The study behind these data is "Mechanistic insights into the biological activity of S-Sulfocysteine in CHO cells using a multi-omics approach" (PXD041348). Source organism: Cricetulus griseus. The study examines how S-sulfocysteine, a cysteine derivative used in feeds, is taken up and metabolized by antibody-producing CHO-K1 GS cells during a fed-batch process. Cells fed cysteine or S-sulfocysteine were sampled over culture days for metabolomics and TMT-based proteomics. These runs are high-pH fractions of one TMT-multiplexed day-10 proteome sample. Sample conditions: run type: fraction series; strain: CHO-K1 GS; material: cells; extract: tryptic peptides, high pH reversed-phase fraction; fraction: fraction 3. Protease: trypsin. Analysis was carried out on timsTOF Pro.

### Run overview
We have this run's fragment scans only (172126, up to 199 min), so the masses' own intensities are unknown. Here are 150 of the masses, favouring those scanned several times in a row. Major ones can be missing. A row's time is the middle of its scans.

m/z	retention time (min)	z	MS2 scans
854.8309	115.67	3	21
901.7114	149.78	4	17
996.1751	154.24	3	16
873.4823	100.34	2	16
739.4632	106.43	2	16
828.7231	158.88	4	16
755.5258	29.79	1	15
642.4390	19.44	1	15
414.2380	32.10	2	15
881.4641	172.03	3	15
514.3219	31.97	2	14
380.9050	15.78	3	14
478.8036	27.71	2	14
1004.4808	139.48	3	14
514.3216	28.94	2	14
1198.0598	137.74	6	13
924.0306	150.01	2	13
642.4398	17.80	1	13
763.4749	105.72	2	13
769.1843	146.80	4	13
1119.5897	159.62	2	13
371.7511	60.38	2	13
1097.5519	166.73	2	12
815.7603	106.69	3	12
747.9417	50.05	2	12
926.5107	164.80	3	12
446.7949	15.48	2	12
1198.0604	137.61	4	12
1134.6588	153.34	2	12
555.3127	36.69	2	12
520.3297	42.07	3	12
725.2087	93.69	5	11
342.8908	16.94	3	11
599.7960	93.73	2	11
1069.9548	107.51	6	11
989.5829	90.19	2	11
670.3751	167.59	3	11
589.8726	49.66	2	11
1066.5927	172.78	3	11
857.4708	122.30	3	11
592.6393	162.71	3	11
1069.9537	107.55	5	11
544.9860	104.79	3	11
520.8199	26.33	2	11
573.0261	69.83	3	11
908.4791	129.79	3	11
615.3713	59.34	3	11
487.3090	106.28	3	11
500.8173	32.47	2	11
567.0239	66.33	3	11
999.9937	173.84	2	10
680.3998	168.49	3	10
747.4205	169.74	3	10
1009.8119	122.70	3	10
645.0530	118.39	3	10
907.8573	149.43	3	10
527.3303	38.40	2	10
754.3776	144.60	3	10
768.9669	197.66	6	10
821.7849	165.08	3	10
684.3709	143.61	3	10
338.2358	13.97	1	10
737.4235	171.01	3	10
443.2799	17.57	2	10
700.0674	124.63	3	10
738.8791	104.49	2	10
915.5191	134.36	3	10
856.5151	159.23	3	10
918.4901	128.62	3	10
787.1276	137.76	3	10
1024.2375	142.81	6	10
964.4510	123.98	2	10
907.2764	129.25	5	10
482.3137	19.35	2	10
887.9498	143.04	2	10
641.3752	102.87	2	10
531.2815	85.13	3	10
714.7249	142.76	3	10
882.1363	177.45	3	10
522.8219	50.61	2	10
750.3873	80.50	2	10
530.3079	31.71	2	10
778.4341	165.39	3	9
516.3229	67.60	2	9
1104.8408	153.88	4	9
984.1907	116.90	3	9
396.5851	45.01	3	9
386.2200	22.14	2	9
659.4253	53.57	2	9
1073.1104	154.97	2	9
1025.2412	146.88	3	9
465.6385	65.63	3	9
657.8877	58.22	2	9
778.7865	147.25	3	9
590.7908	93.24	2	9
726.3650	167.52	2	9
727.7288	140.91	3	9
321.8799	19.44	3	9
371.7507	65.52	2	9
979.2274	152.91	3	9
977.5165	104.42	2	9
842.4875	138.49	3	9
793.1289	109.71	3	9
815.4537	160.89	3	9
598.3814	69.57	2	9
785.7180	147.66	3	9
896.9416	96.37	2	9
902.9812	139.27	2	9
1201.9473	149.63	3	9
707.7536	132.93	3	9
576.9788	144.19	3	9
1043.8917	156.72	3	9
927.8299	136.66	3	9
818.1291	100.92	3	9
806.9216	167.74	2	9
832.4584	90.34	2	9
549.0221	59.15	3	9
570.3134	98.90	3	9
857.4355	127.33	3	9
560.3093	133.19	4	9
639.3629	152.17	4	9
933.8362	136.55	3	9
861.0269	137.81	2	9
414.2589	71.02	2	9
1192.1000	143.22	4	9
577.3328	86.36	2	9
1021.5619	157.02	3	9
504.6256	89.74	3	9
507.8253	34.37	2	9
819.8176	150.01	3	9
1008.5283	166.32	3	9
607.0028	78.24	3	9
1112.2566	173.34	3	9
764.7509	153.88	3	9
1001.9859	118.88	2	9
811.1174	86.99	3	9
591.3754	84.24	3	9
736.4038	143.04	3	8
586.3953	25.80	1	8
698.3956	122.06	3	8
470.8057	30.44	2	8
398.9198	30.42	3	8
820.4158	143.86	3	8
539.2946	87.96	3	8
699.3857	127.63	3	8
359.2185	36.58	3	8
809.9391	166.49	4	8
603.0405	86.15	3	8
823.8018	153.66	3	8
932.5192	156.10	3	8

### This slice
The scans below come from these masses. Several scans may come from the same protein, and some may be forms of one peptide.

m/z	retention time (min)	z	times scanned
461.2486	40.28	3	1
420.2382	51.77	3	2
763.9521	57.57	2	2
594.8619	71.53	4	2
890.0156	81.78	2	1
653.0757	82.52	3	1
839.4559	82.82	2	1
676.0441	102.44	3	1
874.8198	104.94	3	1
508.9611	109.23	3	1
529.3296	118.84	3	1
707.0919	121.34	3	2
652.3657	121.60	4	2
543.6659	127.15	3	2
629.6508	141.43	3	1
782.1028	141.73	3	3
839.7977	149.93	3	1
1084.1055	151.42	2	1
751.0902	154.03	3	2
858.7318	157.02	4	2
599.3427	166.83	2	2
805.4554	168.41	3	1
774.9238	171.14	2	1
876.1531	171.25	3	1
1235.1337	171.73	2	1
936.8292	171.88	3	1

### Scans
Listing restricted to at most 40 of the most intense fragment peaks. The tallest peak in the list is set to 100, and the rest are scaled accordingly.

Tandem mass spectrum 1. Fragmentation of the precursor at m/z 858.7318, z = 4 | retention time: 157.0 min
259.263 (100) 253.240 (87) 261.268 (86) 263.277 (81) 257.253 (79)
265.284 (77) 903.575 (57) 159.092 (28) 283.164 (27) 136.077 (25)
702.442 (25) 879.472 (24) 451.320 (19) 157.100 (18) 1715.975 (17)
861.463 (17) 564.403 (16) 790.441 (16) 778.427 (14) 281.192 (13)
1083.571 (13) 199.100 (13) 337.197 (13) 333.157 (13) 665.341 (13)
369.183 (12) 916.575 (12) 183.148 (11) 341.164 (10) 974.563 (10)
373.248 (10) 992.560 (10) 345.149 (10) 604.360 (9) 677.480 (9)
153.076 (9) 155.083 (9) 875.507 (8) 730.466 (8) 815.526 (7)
Peak identities: y1 451.320, y2 564.403, b4 665.341, y3 677.480, b5 778.427, b6-H2O 861.463, b6 879.472, y5 903.575, b7 992.560
Candidates, best first: {"(tmtpro)-DGSTLTLQTPSSPILC(cam)TQPAGVPEILK(tmtpro)": 0.90}
Protein: Nuclear factor of activated T-cells 5 (Nfat5, A0A9J7JIB3)

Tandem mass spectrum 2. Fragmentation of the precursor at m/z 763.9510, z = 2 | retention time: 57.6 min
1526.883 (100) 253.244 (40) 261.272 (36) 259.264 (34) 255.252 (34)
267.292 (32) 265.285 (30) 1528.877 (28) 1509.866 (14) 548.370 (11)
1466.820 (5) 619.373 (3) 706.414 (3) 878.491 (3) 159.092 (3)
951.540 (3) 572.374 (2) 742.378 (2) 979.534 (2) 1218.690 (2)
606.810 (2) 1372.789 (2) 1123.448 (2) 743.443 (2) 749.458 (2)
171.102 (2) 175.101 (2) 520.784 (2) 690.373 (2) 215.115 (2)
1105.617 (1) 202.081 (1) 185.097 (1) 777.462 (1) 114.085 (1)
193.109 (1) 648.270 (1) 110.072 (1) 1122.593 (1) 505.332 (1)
Peak identities: b2 505.332, y2 548.370, b3 619.373, b4 706.414, b6 878.491, a7 951.540, b7 979.534
Candidates, best first: {"(tmtpro)-TVNSATTPK(tmtpro)": 0.90}
Protein: Nucleolar pre-ribosomal-associated protein 1 isoform X2 (Urb1, A0A9J7GZC6)

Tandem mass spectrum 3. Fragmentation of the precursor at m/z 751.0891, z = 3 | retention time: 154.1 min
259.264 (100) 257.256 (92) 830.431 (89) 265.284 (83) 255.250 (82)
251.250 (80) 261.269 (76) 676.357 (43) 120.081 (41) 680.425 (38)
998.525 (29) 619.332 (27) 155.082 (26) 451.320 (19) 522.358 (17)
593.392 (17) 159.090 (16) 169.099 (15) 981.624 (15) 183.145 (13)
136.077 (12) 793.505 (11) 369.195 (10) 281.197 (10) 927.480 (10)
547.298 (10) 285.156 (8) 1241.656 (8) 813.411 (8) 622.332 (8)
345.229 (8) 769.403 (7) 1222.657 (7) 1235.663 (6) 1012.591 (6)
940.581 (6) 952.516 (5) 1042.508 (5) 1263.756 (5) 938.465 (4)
Peak identities: imm(F) 120.081, y1 451.320, y2 522.358, y3 593.392, b3 619.332, b4 676.357, y4 680.425, y5 793.505, b6-NH3 813.411, b6 830.431, b7 927.480, y6 940.581, b8 998.525, b10-H2O 1222.657
Candidates, best first: {"(tmtpro)-DAQGPGPALEAFISAAK(tmtpro)": 0.99}
Protein: Nucleolar pre-ribosomal-associated protein 1 isoform X2 (Urb1, A0A9J7GZC6)

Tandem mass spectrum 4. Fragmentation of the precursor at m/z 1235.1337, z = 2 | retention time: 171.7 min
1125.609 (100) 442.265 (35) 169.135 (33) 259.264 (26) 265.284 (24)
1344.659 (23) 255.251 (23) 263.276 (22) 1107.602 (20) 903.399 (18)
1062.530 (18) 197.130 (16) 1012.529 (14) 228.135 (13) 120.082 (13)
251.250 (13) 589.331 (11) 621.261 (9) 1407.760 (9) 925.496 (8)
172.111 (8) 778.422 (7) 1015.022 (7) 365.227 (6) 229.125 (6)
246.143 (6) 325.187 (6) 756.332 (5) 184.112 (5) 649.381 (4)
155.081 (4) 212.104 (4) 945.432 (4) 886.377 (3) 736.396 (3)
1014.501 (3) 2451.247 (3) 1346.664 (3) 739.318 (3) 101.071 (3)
Peak identities: imm(Q) 101.071, imm(F) 120.082, internal PG 155.081, internal PV-CO 169.135, internal PV 197.130, internal PN 212.104, y2-H2O 228.135, y2 246.143, internal PVQ 325.187, y4 442.265, y5 589.331, internal PNDFF 621.261, b4 649.381, y6 736.396, b5 778.422, b6 925.496, b7 1012.529, y9 1062.530, b8-H2O 1107.602, b8 1125.609, y12 1344.659, b11 1407.760
Candidates, best first: {"(tmtpro)-SGSLEFSIPGQPNDFFPVQV": 0.99}
Protein: Coatomer subunit delta (Arcn1, G3I5S7)

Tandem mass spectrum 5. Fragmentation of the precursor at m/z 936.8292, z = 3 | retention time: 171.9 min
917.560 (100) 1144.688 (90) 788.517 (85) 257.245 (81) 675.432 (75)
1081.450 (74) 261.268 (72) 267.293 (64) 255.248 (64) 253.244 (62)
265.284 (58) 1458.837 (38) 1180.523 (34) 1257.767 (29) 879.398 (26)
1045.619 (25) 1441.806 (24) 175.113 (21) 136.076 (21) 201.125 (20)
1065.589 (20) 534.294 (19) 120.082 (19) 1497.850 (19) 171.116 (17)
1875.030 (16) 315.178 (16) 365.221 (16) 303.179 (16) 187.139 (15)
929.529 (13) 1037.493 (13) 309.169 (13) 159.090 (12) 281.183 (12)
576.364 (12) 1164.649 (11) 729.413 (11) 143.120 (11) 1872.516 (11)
Peak identities: y2 303.179, b3 576.364, b4 675.432, b5 788.517, y8 879.398, b6 917.560, b7 1045.619, y10 1081.450, b8 1144.688, y11 1180.523, b9 1257.767, b11-NH3 1441.806, b11 1458.837, b12-H2O 1497.850
Candidates, best first: {"(tmtpro)-LTGVLEQVLNSGLVSDGTMATDQR": 0.99}
Protein: D-2-hydroxyglutarate dehydrogenase, mitochondrial (D2hgdh, G3H4W2)

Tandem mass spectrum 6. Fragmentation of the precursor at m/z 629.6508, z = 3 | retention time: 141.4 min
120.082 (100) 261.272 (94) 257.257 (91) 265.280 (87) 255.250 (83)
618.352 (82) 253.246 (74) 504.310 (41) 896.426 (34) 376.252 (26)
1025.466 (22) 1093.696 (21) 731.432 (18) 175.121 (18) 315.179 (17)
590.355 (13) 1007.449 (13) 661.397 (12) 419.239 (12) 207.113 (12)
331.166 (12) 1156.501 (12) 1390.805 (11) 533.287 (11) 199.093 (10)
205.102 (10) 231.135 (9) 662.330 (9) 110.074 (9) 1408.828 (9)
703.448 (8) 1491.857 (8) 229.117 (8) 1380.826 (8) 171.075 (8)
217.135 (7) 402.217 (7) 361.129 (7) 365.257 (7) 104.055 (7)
Peak identities: imm(M) 104.055, imm(F) 120.082, y1 175.121, b1 376.252, y3-NH3 402.217, y3 419.239, b2 504.310, y4 533.287, a3 590.355, b3 618.352, y5 662.330, b4 731.432, y7 896.426, y8-H2O 1007.449, y8 1025.466, y9 1156.501
Candidates, best first: {"(tmtpro)-AQNIMESFENPFR": 0.99}
Protein: Exosome complex component 10 (H671_2g6267, A0A061IDI5)

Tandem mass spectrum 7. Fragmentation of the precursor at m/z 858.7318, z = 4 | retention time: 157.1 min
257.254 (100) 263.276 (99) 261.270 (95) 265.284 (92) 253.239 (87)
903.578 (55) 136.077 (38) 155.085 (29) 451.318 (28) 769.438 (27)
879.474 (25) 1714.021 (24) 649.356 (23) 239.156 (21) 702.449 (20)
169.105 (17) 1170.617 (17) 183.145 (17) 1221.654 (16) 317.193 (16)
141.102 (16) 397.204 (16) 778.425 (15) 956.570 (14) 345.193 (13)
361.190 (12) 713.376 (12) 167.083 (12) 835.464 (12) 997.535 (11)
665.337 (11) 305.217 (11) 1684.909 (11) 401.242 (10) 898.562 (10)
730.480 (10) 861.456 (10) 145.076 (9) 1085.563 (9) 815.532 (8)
Same precursor as scan 1 and at about the same time. Recurring here: scan 1's b4, b5, b6, y1 and y5.
Peak identities: y1 451.318, b4 665.337, b5 778.425, b6-H2O 861.456, b6 879.474, y5 903.578, b9 1221.654, b14-H2O 1684.909
Candidates, best first: {"(tmtpro)-DGSTLTLQTPSSPILC(cam)TQPAGVPEILK(tmtpro)": 0.60, "none of these": 0.40}
Protein: Nuclear factor of activated T-cells 5 (Nfat5, A0A9J7JIB3), if the peptide is right

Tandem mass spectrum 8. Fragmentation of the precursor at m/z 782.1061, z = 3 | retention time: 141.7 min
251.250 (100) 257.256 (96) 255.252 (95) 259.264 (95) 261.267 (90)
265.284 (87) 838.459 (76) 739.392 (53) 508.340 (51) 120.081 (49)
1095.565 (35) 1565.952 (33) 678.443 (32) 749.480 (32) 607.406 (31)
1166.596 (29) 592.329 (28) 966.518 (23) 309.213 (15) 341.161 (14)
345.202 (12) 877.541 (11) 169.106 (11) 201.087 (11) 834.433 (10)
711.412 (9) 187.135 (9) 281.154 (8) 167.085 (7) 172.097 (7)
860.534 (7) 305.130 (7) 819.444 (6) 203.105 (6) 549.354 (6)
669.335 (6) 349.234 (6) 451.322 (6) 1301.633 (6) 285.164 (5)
Peak identities: imm(F) 120.081, y1 451.322, y2 508.340, b3 592.329, y3 607.406, y4 678.443, b4 739.392, y5 749.480, b5 838.459, y6 877.541, b6 966.518, b7 1095.565, b8 1166.596
Candidates, best first: {"(tmtpro)-ASEFVQEASTLQAAVGK(tmtpro)": 0.99}
Protein: Nucleolar pre-ribosomal-associated protein 1 isoform X2 (Urb1, A0A9J7GZC6)

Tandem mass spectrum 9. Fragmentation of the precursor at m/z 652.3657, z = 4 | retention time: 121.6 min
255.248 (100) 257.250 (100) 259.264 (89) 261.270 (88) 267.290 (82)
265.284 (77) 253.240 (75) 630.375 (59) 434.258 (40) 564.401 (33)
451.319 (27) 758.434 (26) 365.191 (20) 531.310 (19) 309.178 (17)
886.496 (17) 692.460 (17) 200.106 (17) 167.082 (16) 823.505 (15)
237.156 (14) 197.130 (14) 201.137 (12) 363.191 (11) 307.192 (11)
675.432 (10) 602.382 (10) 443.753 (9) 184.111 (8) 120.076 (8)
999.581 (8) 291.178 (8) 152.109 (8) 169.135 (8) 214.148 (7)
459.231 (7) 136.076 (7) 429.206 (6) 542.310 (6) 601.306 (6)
Peak identities: internal TQAQ 429.206, b1 434.258, y1 451.319, b2 531.310, y2 564.401, a3 602.382, b3 630.375, y3-NH3 675.432, y3 692.460, b4 758.434, y4 823.505, b5 886.496, b6 999.581
Candidates, best first: {"(tmtpro)-EPVQQLTQAQVEQMQLK(tmtpro)": 0.99}
Protein: Exosome complex component 10 (H671_2g6267, A0A061IDI5)

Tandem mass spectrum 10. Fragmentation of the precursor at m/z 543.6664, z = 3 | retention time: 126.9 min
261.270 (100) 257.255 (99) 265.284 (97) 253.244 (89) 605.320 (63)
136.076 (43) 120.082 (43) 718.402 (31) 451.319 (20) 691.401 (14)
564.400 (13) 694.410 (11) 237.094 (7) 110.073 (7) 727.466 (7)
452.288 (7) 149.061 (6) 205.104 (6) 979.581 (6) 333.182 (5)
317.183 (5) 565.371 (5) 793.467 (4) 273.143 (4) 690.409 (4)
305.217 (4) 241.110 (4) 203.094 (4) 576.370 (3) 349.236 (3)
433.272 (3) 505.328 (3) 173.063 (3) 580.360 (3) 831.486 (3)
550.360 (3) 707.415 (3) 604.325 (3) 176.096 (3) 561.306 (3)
Peak identities: imm(Y) 136.076, b1 433.272, y1 451.319, y2 564.400, b3 605.320, a4 690.409, b4 718.402, y3 727.466, b5 831.486
Candidates, best first: {"(tmtpro)-QGDIIAYLK(tmtpro)": 0.99}
Protein: Transmembrane protein 192 (Tmem192, A0A8C2LH88)

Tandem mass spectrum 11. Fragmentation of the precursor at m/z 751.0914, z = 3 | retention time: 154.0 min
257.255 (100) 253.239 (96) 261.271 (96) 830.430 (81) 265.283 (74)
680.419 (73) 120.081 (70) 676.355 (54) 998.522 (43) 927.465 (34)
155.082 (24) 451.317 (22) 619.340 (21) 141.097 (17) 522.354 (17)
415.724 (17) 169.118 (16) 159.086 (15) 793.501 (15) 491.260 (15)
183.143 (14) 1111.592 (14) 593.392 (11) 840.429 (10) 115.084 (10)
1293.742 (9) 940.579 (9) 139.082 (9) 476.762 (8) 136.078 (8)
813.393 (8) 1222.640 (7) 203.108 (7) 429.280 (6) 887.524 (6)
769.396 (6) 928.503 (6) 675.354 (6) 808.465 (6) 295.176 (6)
Same precursor as scan 3 and at about the same time. The peaks in common include that scan's b7, b8, y1, y2, y3, y4, y5 and y6.
Peak identities: imm(F) 120.081, internal GP 155.082, y1 451.317, y2 522.354, y3 593.392, b3 619.340, b4 676.355, y4 680.419, y5 793.501, y14-NH3^2 808.465, b6-NH3 813.393, b6 830.430, b7 927.465, y6 940.579, b8 998.522, b9 1111.592, b10-H2O 1222.640
Candidates, best first: {"(tmtpro)-DAQGPGPALEAFISAAK(tmtpro)": 0.99}
Protein: Nucleolar pre-ribosomal-associated protein 1 isoform X2 (Urb1, A0A9J7GZC6)

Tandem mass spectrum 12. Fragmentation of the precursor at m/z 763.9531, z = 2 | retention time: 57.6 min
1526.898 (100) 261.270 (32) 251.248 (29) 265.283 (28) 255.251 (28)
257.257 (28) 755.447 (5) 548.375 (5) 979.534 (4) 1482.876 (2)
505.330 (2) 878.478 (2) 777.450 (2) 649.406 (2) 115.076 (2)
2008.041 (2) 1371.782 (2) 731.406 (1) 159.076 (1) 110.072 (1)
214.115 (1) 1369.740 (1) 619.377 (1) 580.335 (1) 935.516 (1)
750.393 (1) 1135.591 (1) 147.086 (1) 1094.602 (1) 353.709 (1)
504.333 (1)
The same precursor as scan 2 and at about the same time. The peaks in common include that scan's b2, b3, b6, b7 and y2.
Peak identities: b2 505.330, y2 548.375, b3 619.377, precursor-NH3^2 755.447, b5 777.450, b6 878.478, b7 979.534, precursor 1526.898
Candidates, best first: {"(tmtpro)-TVNSATTPK(tmtpro)": 0.90}
Protein: Nucleolar pre-ribosomal-associated protein 1 isoform X2 (Urb1, A0A9J7GZC6)

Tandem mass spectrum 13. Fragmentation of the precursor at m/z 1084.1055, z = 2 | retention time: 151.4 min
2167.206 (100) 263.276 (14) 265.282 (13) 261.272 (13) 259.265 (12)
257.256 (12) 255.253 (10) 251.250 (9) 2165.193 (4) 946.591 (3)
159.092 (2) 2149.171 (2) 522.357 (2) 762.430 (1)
Peak identities: imm(W) 159.092, y2 522.357, b4 762.430, y6 946.591, precursor 2167.206
Candidates, best first: {"(tmtpro)-NTLEWC(cam)LPVIDAK(tmtpro)": 0.90}
Protein: Coatomer subunit delta (Arcn1, G3I5S7)

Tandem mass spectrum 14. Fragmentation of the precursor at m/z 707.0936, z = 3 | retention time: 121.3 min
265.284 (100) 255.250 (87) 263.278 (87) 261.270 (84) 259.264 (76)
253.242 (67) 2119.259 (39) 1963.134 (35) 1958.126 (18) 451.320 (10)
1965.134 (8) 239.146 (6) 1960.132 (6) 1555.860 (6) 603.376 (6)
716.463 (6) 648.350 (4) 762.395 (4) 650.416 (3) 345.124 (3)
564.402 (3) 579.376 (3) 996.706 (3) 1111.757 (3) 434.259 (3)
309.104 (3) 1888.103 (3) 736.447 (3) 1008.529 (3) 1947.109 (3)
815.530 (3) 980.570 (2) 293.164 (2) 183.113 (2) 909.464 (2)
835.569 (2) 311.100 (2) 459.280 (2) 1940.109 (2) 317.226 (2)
Peak identities: b1 434.259, y1 451.320, y2 564.402, b3 648.350, b4 762.395, b5 909.464, y3 996.706, b6 1008.529, b8 1555.860, precursor 2119.259
Candidates, best first: {"(tmtpro)-EVDNFVDK(tmtpro)LK(tmtpro)": 0.90}
Protein: Coatomer subunit delta (Arcn1, G3I5S7)

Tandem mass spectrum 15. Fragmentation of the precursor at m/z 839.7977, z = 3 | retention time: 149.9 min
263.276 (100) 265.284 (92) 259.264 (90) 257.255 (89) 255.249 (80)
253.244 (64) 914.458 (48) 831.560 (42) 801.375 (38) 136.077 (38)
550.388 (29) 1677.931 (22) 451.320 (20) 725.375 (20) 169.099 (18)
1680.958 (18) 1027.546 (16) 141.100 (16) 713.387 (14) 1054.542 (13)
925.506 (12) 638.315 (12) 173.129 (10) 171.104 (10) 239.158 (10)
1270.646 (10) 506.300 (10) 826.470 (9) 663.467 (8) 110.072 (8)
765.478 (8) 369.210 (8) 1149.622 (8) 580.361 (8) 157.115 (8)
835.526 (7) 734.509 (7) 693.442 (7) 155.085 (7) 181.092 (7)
Peak identities: imm(Y) 136.077, y1 451.320, y2 550.388, b3 638.315, y3 663.467, y4 734.509, b4 801.375, y5 831.560, b5 914.458, b6 1027.546, b8 1270.646
Candidates, best first: {"(tmtpro)-SDMYILNESLTDPAIVK(tmtpro)": 0.99}
Protein: Exosome complex component 10 (H671_2g6267, A0A061IDI5)

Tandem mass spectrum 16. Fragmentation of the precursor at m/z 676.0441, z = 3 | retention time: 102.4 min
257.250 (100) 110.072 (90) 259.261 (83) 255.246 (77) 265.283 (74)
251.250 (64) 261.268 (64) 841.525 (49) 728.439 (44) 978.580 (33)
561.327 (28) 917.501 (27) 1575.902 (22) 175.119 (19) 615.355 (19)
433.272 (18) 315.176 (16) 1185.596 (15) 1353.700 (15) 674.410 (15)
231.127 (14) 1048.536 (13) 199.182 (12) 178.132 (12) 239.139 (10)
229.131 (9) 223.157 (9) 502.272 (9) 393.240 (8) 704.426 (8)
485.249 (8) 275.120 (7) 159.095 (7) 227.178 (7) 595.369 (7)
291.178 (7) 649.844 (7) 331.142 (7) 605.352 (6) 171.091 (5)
Peak identities: imm(H) 110.072, y1 175.119, y2-NH3 229.131, b1 433.272, y4-NH3 485.249, y4 502.272, b2 561.327, y5 615.355, b8^2 649.844, b3 674.410, y6 728.439, y7 841.525, b5 917.501, y8 978.580, b6 1048.536, b7 1185.596
Candidates, best first: {"(tmtpro)-QQINEMHLLIQQAR": 0.99}
Protein: Exosome complex component 10 (H671_2g6267, A0A061IDI5)

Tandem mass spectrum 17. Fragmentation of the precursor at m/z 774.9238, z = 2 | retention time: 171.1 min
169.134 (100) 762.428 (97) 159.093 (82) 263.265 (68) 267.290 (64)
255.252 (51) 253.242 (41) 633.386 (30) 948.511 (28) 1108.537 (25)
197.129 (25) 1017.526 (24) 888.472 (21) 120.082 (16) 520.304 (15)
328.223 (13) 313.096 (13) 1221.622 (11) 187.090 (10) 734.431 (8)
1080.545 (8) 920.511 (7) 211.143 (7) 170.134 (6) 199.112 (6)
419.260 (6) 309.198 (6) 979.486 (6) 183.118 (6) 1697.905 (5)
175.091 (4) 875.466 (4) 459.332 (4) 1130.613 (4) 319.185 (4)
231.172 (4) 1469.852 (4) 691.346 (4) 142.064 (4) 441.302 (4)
Peak identities: imm(W) 159.093, y2 231.172, y3 328.223, b1 419.260, y4 441.302, b2 520.304, b3 633.386, a4 734.431, b4 762.428, a5 920.511, b5 948.511, a6 1080.545, b6 1108.537, b7 1221.622
Candidates, best first: {"(tmtpro)-NTLEWC(cam)LPVI": 0.99}
Protein: Coatomer subunit delta (Arcn1, G3I5S7)

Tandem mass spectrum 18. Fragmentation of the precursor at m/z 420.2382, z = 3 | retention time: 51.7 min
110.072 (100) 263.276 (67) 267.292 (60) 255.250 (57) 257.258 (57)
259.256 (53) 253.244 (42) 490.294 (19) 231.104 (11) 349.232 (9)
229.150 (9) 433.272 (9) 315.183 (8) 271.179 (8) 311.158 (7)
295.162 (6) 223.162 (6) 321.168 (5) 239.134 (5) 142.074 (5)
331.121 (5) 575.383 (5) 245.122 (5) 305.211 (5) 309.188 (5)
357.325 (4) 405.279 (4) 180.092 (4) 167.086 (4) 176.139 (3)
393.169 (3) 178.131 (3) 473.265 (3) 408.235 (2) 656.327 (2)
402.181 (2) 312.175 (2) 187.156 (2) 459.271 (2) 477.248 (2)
Peak identities: imm(H) 110.072, y2 312.175, internal GLAC(cam) 402.181, a1 405.279, y3-NH3 408.235, b1 433.272, b2-NH3 473.265, b2 490.294, a3 575.383, y5 656.327
Candidates, best first: {"(tmtpro)-QGLAC(cam)LHR": 0.95}
Protein: Peroxisome biogenesis factor 10 (Pex10, G3I1X6)

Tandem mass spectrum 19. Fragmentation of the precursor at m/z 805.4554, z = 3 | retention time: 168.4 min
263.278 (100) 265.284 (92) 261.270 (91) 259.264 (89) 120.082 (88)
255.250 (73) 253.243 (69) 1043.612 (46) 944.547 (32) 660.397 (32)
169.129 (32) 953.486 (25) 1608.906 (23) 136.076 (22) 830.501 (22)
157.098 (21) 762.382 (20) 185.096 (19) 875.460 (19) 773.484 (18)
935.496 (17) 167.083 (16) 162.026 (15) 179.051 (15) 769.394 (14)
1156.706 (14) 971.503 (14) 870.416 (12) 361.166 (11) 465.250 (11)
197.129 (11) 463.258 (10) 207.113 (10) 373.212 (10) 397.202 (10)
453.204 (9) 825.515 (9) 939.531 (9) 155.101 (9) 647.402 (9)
Peak identities: imm(F) 120.082, imm(Y) 136.076, b4 769.394, b11^2 939.531, b6-H2O 953.486, b6 971.503
Candidates, best first: {"(tmtpro)-FSTETTFLVDK(tmtpro)YEIL": 0.60, "none of these": 0.40}
Protein: Coatomer subunit delta (Arcn1, G3I5S7), if the peptide is right

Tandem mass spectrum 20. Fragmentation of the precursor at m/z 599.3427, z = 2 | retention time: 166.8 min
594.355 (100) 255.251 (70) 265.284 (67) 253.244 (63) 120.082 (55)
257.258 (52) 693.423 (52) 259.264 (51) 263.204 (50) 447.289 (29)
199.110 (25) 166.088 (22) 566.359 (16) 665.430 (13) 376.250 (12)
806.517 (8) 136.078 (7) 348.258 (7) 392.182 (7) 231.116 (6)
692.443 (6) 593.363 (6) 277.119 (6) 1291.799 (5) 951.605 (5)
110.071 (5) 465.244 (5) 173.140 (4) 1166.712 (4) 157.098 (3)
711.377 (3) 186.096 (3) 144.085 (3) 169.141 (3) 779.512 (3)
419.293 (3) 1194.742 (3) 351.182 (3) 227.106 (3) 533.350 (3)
Peak identities: imm(F) 120.082, y1 166.088, y2-H2O 277.119, a1 348.258, b1 376.250, y3 392.182, a2 419.293, b2 447.289, a3 566.359, b3 594.355, a4 665.430, b4 693.423, b5 806.517
Candidates, best first: {"(tmtpro)-AAFVLPEF": 0.99}
Protein: Exosome complex component 10 (H671_2g6267, A0A061IDI5)

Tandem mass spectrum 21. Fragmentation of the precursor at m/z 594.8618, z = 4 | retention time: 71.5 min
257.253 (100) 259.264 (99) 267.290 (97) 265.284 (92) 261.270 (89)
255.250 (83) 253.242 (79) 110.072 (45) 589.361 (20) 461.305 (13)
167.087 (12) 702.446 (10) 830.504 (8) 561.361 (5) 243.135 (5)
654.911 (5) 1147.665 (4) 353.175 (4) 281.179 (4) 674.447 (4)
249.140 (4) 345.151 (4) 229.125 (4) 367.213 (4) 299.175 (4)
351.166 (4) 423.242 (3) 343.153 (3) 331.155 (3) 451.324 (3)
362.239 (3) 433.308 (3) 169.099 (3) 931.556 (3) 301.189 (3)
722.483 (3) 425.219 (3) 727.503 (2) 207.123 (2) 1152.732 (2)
Peak identities: imm(H) 110.072, b1 362.239, a2 433.308, y1 451.324, b2 461.305, a3 561.361, b3 589.361, y6^2 654.911, b4 702.446, b5 830.504, b6 931.556, b8-H2O 1147.665
Candidates, best first: {"(tmtpro)-GVQLQTHPNVDK(tmtpro)K(tmtpro)": 0.90}
Protein: Coatomer subunit delta (Arcn1, G3I5S7)

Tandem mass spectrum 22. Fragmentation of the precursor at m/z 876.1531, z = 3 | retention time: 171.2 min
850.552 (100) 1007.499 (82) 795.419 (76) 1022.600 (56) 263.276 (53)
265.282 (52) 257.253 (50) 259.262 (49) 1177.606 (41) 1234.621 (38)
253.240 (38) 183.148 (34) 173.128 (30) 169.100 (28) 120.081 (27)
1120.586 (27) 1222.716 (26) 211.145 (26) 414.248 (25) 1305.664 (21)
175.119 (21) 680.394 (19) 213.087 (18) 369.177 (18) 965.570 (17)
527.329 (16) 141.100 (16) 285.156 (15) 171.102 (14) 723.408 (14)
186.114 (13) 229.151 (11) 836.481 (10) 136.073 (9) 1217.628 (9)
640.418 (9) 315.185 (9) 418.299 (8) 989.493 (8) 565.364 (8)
Peak identities: imm(F) 120.081, y1 175.119, internal PL-CO 183.148, internal PL 211.145, internal DP 213.087, internal GGAV 285.156, y4 414.248, b1 418.299, y5 527.329, b2 565.364, y6 640.418, b3 680.394, b4 795.419, y8 850.552, y9 965.570, b6-H2O 989.493, b6 1007.499, y10 1022.600, b7 1120.586, b8 1177.606, y12 1222.716, b9 1234.621, b10 1305.664
Candidates, best first: {"(tmtpro)-LFDDPDLGGAVSLGDPLLLPAAR": 0.99}
Protein: HCLS1-binding protein 3 (Hs1bp3, G3HDI8)

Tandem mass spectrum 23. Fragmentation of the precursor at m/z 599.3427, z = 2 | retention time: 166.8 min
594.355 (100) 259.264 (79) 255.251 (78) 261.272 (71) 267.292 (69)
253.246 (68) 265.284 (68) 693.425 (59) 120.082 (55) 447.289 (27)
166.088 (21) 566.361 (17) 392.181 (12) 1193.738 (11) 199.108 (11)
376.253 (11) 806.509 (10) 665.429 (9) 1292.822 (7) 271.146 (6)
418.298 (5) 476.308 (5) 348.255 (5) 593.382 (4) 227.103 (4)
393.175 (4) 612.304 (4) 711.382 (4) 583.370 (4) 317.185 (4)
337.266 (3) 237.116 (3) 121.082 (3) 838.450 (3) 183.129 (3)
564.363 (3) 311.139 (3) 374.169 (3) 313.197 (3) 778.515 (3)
The same precursor as scan 20 and at about the same time. The peaks in common include scan 20's b1, b2, b3, b4, b5, y1 and y3.
Peak identities: imm(F) 120.082, y1 166.088, a1 348.255, y3-H2O 374.169, b1 376.253, y3 392.181, b2 447.289, a3 566.361, b3 594.355, a4 665.429, b4 693.425, a5 778.515, b5 806.509
Candidates, best first: {"(tmtpro)-AAFVLPEF": 0.99}
Protein: Exosome complex component 10 (H671_2g6267, A0A061IDI5)

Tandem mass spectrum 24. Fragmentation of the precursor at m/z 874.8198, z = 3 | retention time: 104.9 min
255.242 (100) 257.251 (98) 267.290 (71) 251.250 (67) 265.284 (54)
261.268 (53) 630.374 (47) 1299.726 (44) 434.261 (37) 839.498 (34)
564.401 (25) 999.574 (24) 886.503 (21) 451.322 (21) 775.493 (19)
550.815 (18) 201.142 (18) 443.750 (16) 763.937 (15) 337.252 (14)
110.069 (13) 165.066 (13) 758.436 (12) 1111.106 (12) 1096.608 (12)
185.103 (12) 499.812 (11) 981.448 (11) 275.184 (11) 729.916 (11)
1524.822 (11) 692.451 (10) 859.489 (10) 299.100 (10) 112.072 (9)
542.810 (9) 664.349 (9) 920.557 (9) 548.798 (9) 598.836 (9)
Compared with scan 9, the neutral mass is about 16.00 Da heavier. Recurring here: scan 9's b1, b3, b4, b5, b6, y1, y2 and y3. Moved by the same mass: scan 9's y4 to 839.498.
Peak identities: b1 434.261, y1 451.322, y6^2 548.798, y2 564.401, b3 630.374, y3 692.451, b4 758.436, y4 839.498, b5 886.503, b6 999.574, y6 1096.608, b9 1299.726
Candidates, best first: {"(tmtpro)-EPVQQLTQAQVEQM(ox)QLK(tmtpro)": 0.99}
Protein: Exosome complex component 10 (H671_2g6267, A0A061IDI5)

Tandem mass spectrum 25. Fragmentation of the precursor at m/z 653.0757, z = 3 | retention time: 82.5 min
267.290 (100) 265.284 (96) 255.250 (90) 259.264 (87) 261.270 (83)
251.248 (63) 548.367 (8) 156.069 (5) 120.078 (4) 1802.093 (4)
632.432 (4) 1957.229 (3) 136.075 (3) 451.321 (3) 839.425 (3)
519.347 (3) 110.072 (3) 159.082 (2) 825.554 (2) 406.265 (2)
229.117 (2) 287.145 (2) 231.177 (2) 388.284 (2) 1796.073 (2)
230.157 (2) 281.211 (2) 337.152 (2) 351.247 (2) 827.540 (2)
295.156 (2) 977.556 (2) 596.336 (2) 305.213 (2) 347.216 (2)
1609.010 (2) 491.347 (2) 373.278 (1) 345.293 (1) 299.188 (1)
Peak identities: intact tag 305.213, b1 406.265, y1 451.321, a2 491.347, b2 519.347, y2 548.367, b3 632.432, b6 977.556, precursor 1957.229
Candidates, best first: {"(tmtpro)-TIIETDK(tmtpro)PK(tmtpro)": 0.85, "none of these": 0.15}
Protein: Coatomer subunit delta (Arcn1, G3I5S7)

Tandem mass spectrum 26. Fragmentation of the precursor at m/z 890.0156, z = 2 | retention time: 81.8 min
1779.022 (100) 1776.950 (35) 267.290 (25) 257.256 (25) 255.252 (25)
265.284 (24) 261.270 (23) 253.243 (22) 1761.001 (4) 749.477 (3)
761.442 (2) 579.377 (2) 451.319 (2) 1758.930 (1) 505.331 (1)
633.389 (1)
Peak identities: y1 451.319, b2 505.331, y2 579.377, b3 633.389, y4 749.477, b4 761.442, precursor 1779.022
Candidates, best first: {"(tmtpro)-SLQQGPDGLQK(tmtpro)": 0.90}
Protein: TRIO and F-actin binding protein (Triobp, A0A3L7I2H0)

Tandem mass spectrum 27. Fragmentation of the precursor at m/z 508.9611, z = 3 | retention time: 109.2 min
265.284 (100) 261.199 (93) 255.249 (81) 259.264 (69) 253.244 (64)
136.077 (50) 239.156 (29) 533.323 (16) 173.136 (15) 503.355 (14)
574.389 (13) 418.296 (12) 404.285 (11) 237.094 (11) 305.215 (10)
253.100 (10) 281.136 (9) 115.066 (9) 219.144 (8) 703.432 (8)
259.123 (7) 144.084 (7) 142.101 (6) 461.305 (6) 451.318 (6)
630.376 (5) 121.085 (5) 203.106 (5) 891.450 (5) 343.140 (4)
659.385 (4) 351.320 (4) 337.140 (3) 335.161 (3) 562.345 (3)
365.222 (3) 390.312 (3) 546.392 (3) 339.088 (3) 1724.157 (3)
Peak identities: imm(Y) 136.077, intact tag 305.215, b1 404.285, b2 503.355, a3 546.392, b3 574.389, y6 659.385, b4 703.432
Candidates, best first: {"(tmtpro)-VVAEYLNGTVR": 0.60, "none of these": 0.40}
Protein: Large ribosomal subunit protein mL43 (Mrpl43, A0A3L7HY73), if the peptide is right

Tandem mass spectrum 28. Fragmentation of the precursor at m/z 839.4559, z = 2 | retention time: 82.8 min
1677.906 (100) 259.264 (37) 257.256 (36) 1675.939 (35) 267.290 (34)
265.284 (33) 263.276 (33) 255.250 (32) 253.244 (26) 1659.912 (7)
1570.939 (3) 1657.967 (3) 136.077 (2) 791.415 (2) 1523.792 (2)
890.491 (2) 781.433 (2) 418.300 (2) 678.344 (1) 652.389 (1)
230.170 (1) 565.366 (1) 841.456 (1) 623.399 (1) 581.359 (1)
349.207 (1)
Peak identities: imm(Y) 136.077, b1 418.300, y2 565.366, b2 581.359, y3 652.389, y4 781.433, precursor 1677.906
Candidates, best first: {"(tmtpro)-LYC(cam)GVESNK(tmtpro)": 0.90}
Protein: Exosome complex component 10 (H671_2g6267, A0A061IDI5)

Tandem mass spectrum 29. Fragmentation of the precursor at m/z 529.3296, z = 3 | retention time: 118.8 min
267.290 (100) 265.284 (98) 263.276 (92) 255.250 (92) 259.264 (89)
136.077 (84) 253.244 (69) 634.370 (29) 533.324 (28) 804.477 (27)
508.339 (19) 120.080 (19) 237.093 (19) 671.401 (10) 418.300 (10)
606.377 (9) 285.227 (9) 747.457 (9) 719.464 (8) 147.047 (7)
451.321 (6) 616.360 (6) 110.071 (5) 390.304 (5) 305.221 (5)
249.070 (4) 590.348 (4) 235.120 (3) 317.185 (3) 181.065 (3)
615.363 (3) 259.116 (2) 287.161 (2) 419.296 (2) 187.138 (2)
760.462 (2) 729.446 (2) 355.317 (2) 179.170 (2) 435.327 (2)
Peak identities: imm(F) 120.080, a1 390.304, b1 418.300, y1 451.321, y2 508.339
Candidates, best first: {"(tmtpro)-LGSFRGRGK(tmtpro)": 0.50, "none of these": 0.50}
Protein: Sema domain, immunoglobulin domain (Ig), short basic domain, secreted, (semaphorin) 3G (A0A3L7GV16), if the peptide is right

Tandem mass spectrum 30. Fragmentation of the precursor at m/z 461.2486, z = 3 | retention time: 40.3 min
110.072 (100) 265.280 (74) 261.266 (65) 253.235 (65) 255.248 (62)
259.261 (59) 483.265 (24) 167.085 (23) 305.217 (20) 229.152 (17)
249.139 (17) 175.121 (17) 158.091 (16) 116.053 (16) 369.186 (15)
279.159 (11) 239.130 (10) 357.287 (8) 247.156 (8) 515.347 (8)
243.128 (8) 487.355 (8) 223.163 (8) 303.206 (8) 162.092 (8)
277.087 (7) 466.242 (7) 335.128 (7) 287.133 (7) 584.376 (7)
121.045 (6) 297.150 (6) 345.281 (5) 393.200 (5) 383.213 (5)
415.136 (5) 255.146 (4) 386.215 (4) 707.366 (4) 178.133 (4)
Peak identities: imm(H) 110.072, y1-NH3 158.091, y1 175.121, y2-NH3 255.146, intact tag 305.217, y3-NH3 369.186, y3 386.215, y4-NH3 466.242, y4 483.265, a2 487.355, b2 515.347, y6 707.366
Candidates, best first: {"(tmtpro)-PLC(cam)SHPNPR": 0.99}
Protein: Exosome complex component 10 (H671_2g6267, A0A061IDI5)

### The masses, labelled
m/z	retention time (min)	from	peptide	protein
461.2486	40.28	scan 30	(tmtpro)-PLC(cam)SHPNPR	Exosome complex component 10 (A0A061IDI5)
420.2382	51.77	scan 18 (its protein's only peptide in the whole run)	(tmtpro)-QGLAC(cam)LHR	Pex10 (rests on one peptide)
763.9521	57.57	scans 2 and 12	(tmtpro)-TVNSATTPK(tmtpro)	Urb1
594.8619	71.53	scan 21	(tmtpro)-GVQLQTHPNVDK(tmtpro)K(tmtpro)	Arcn1
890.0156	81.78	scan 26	(tmtpro)-SLQQGPDGLQK(tmtpro)	Triobp
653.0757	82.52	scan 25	(tmtpro)-TIIETDK(tmtpro)PK(tmtpro)	Arcn1
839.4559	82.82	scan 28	(tmtpro)-LYC(cam)GVESNK(tmtpro)	Exosome complex component 10 (A0A061IDI5)
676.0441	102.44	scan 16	(tmtpro)-QQINEMHLLIQQAR	Exosome complex component 10 (A0A061IDI5)
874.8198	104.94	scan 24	(tmtpro)-EPVQQLTQAQVEQM(ox)QLK(tmtpro)	Exosome complex component 10 (A0A061IDI5)
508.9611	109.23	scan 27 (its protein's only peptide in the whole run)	(tmtpro)-VVAEYLNGTVR (uncertain)	Mrpl43, if the peptide is right (rests on one peptide)
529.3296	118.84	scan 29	(tmtpro)-LGSFRGRGK(tmtpro) (uncertain)	Sema domain, immunoglobulin domain (Ig), short basic domain, secreted, (semaphorin) 3G (A0A3L7GV16), if the peptide is right
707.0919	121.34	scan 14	(tmtpro)-EVDNFVDK(tmtpro)LK(tmtpro)	Arcn1
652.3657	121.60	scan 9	(tmtpro)-EPVQQLTQAQVEQMQLK(tmtpro)	Exosome complex component 10 (A0A061IDI5)
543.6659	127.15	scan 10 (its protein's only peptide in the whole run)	(tmtpro)-QGDIIAYLK(tmtpro)	Tmem192 (rests on one peptide)
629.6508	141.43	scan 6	(tmtpro)-AQNIMESFENPFR	Exosome complex component 10 (A0A061IDI5)
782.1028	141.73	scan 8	(tmtpro)-ASEFVQEASTLQAAVGK(tmtpro)	Urb1
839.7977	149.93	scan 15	(tmtpro)-SDMYILNESLTDPAIVK(tmtpro)	Exosome complex component 10 (A0A061IDI5)
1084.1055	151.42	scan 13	(tmtpro)-NTLEWC(cam)LPVIDAK(tmtpro)	Arcn1
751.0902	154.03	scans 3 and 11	(tmtpro)-DAQGPGPALEAFISAAK(tmtpro)	Urb1
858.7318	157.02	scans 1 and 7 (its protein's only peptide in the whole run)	(tmtpro)-DGSTLTLQTPSSPILC(cam)TQPAGVPEILK(tmtpro)	Nfat5 (rests on one peptide)
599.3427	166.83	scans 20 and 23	(tmtpro)-AAFVLPEF	Exosome complex component 10 (A0A061IDI5)
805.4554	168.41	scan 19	(tmtpro)-FSTETTFLVDK(tmtpro)YEIL (uncertain)	Arcn1, if the peptide is right
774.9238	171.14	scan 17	(tmtpro)-NTLEWC(cam)LPVI	Arcn1
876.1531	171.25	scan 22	(tmtpro)-LFDDPDLGGAVSLGDPLLLPAAR	Hs1bp3
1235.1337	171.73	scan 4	(tmtpro)-SGSLEFSIPGQPNDFFPVQV	Arcn1
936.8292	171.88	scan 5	(tmtpro)-LTGVLEQVLNSGLVSDGTMATDQR	D2hgdh

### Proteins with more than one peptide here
- Scans 2, 3, 8, 11 and 12: 3 peptides of Nucleolar pre-ribosomal-associated protein 1 isoform X2 (Urb1, A0A9J7GZC6). These scans cover residues 37-53, 749-765 and 1121-1129 of its 2297 residues.
- Scans 4, 13, 14, 17, 21 and 25: 6 peptides of Coatomer subunit delta (Arcn1, G3I5S7). These scans cover residues 203-211, 234-243, 324-336, 436-448 and 451-470 of its 511 residues. Scan 19 may belong here too.
- Scans 6, 9, 15, 16, 20, 23, 24, 28 and 30: 7 peptides of Exosome complex component 10 (H671_2g6267, A0A061IDI5). These scans cover residues 347-363, 409-417, 564-577, 681-693, 917-925, 1091-1107 and 1116-1123 of its 1165 residues.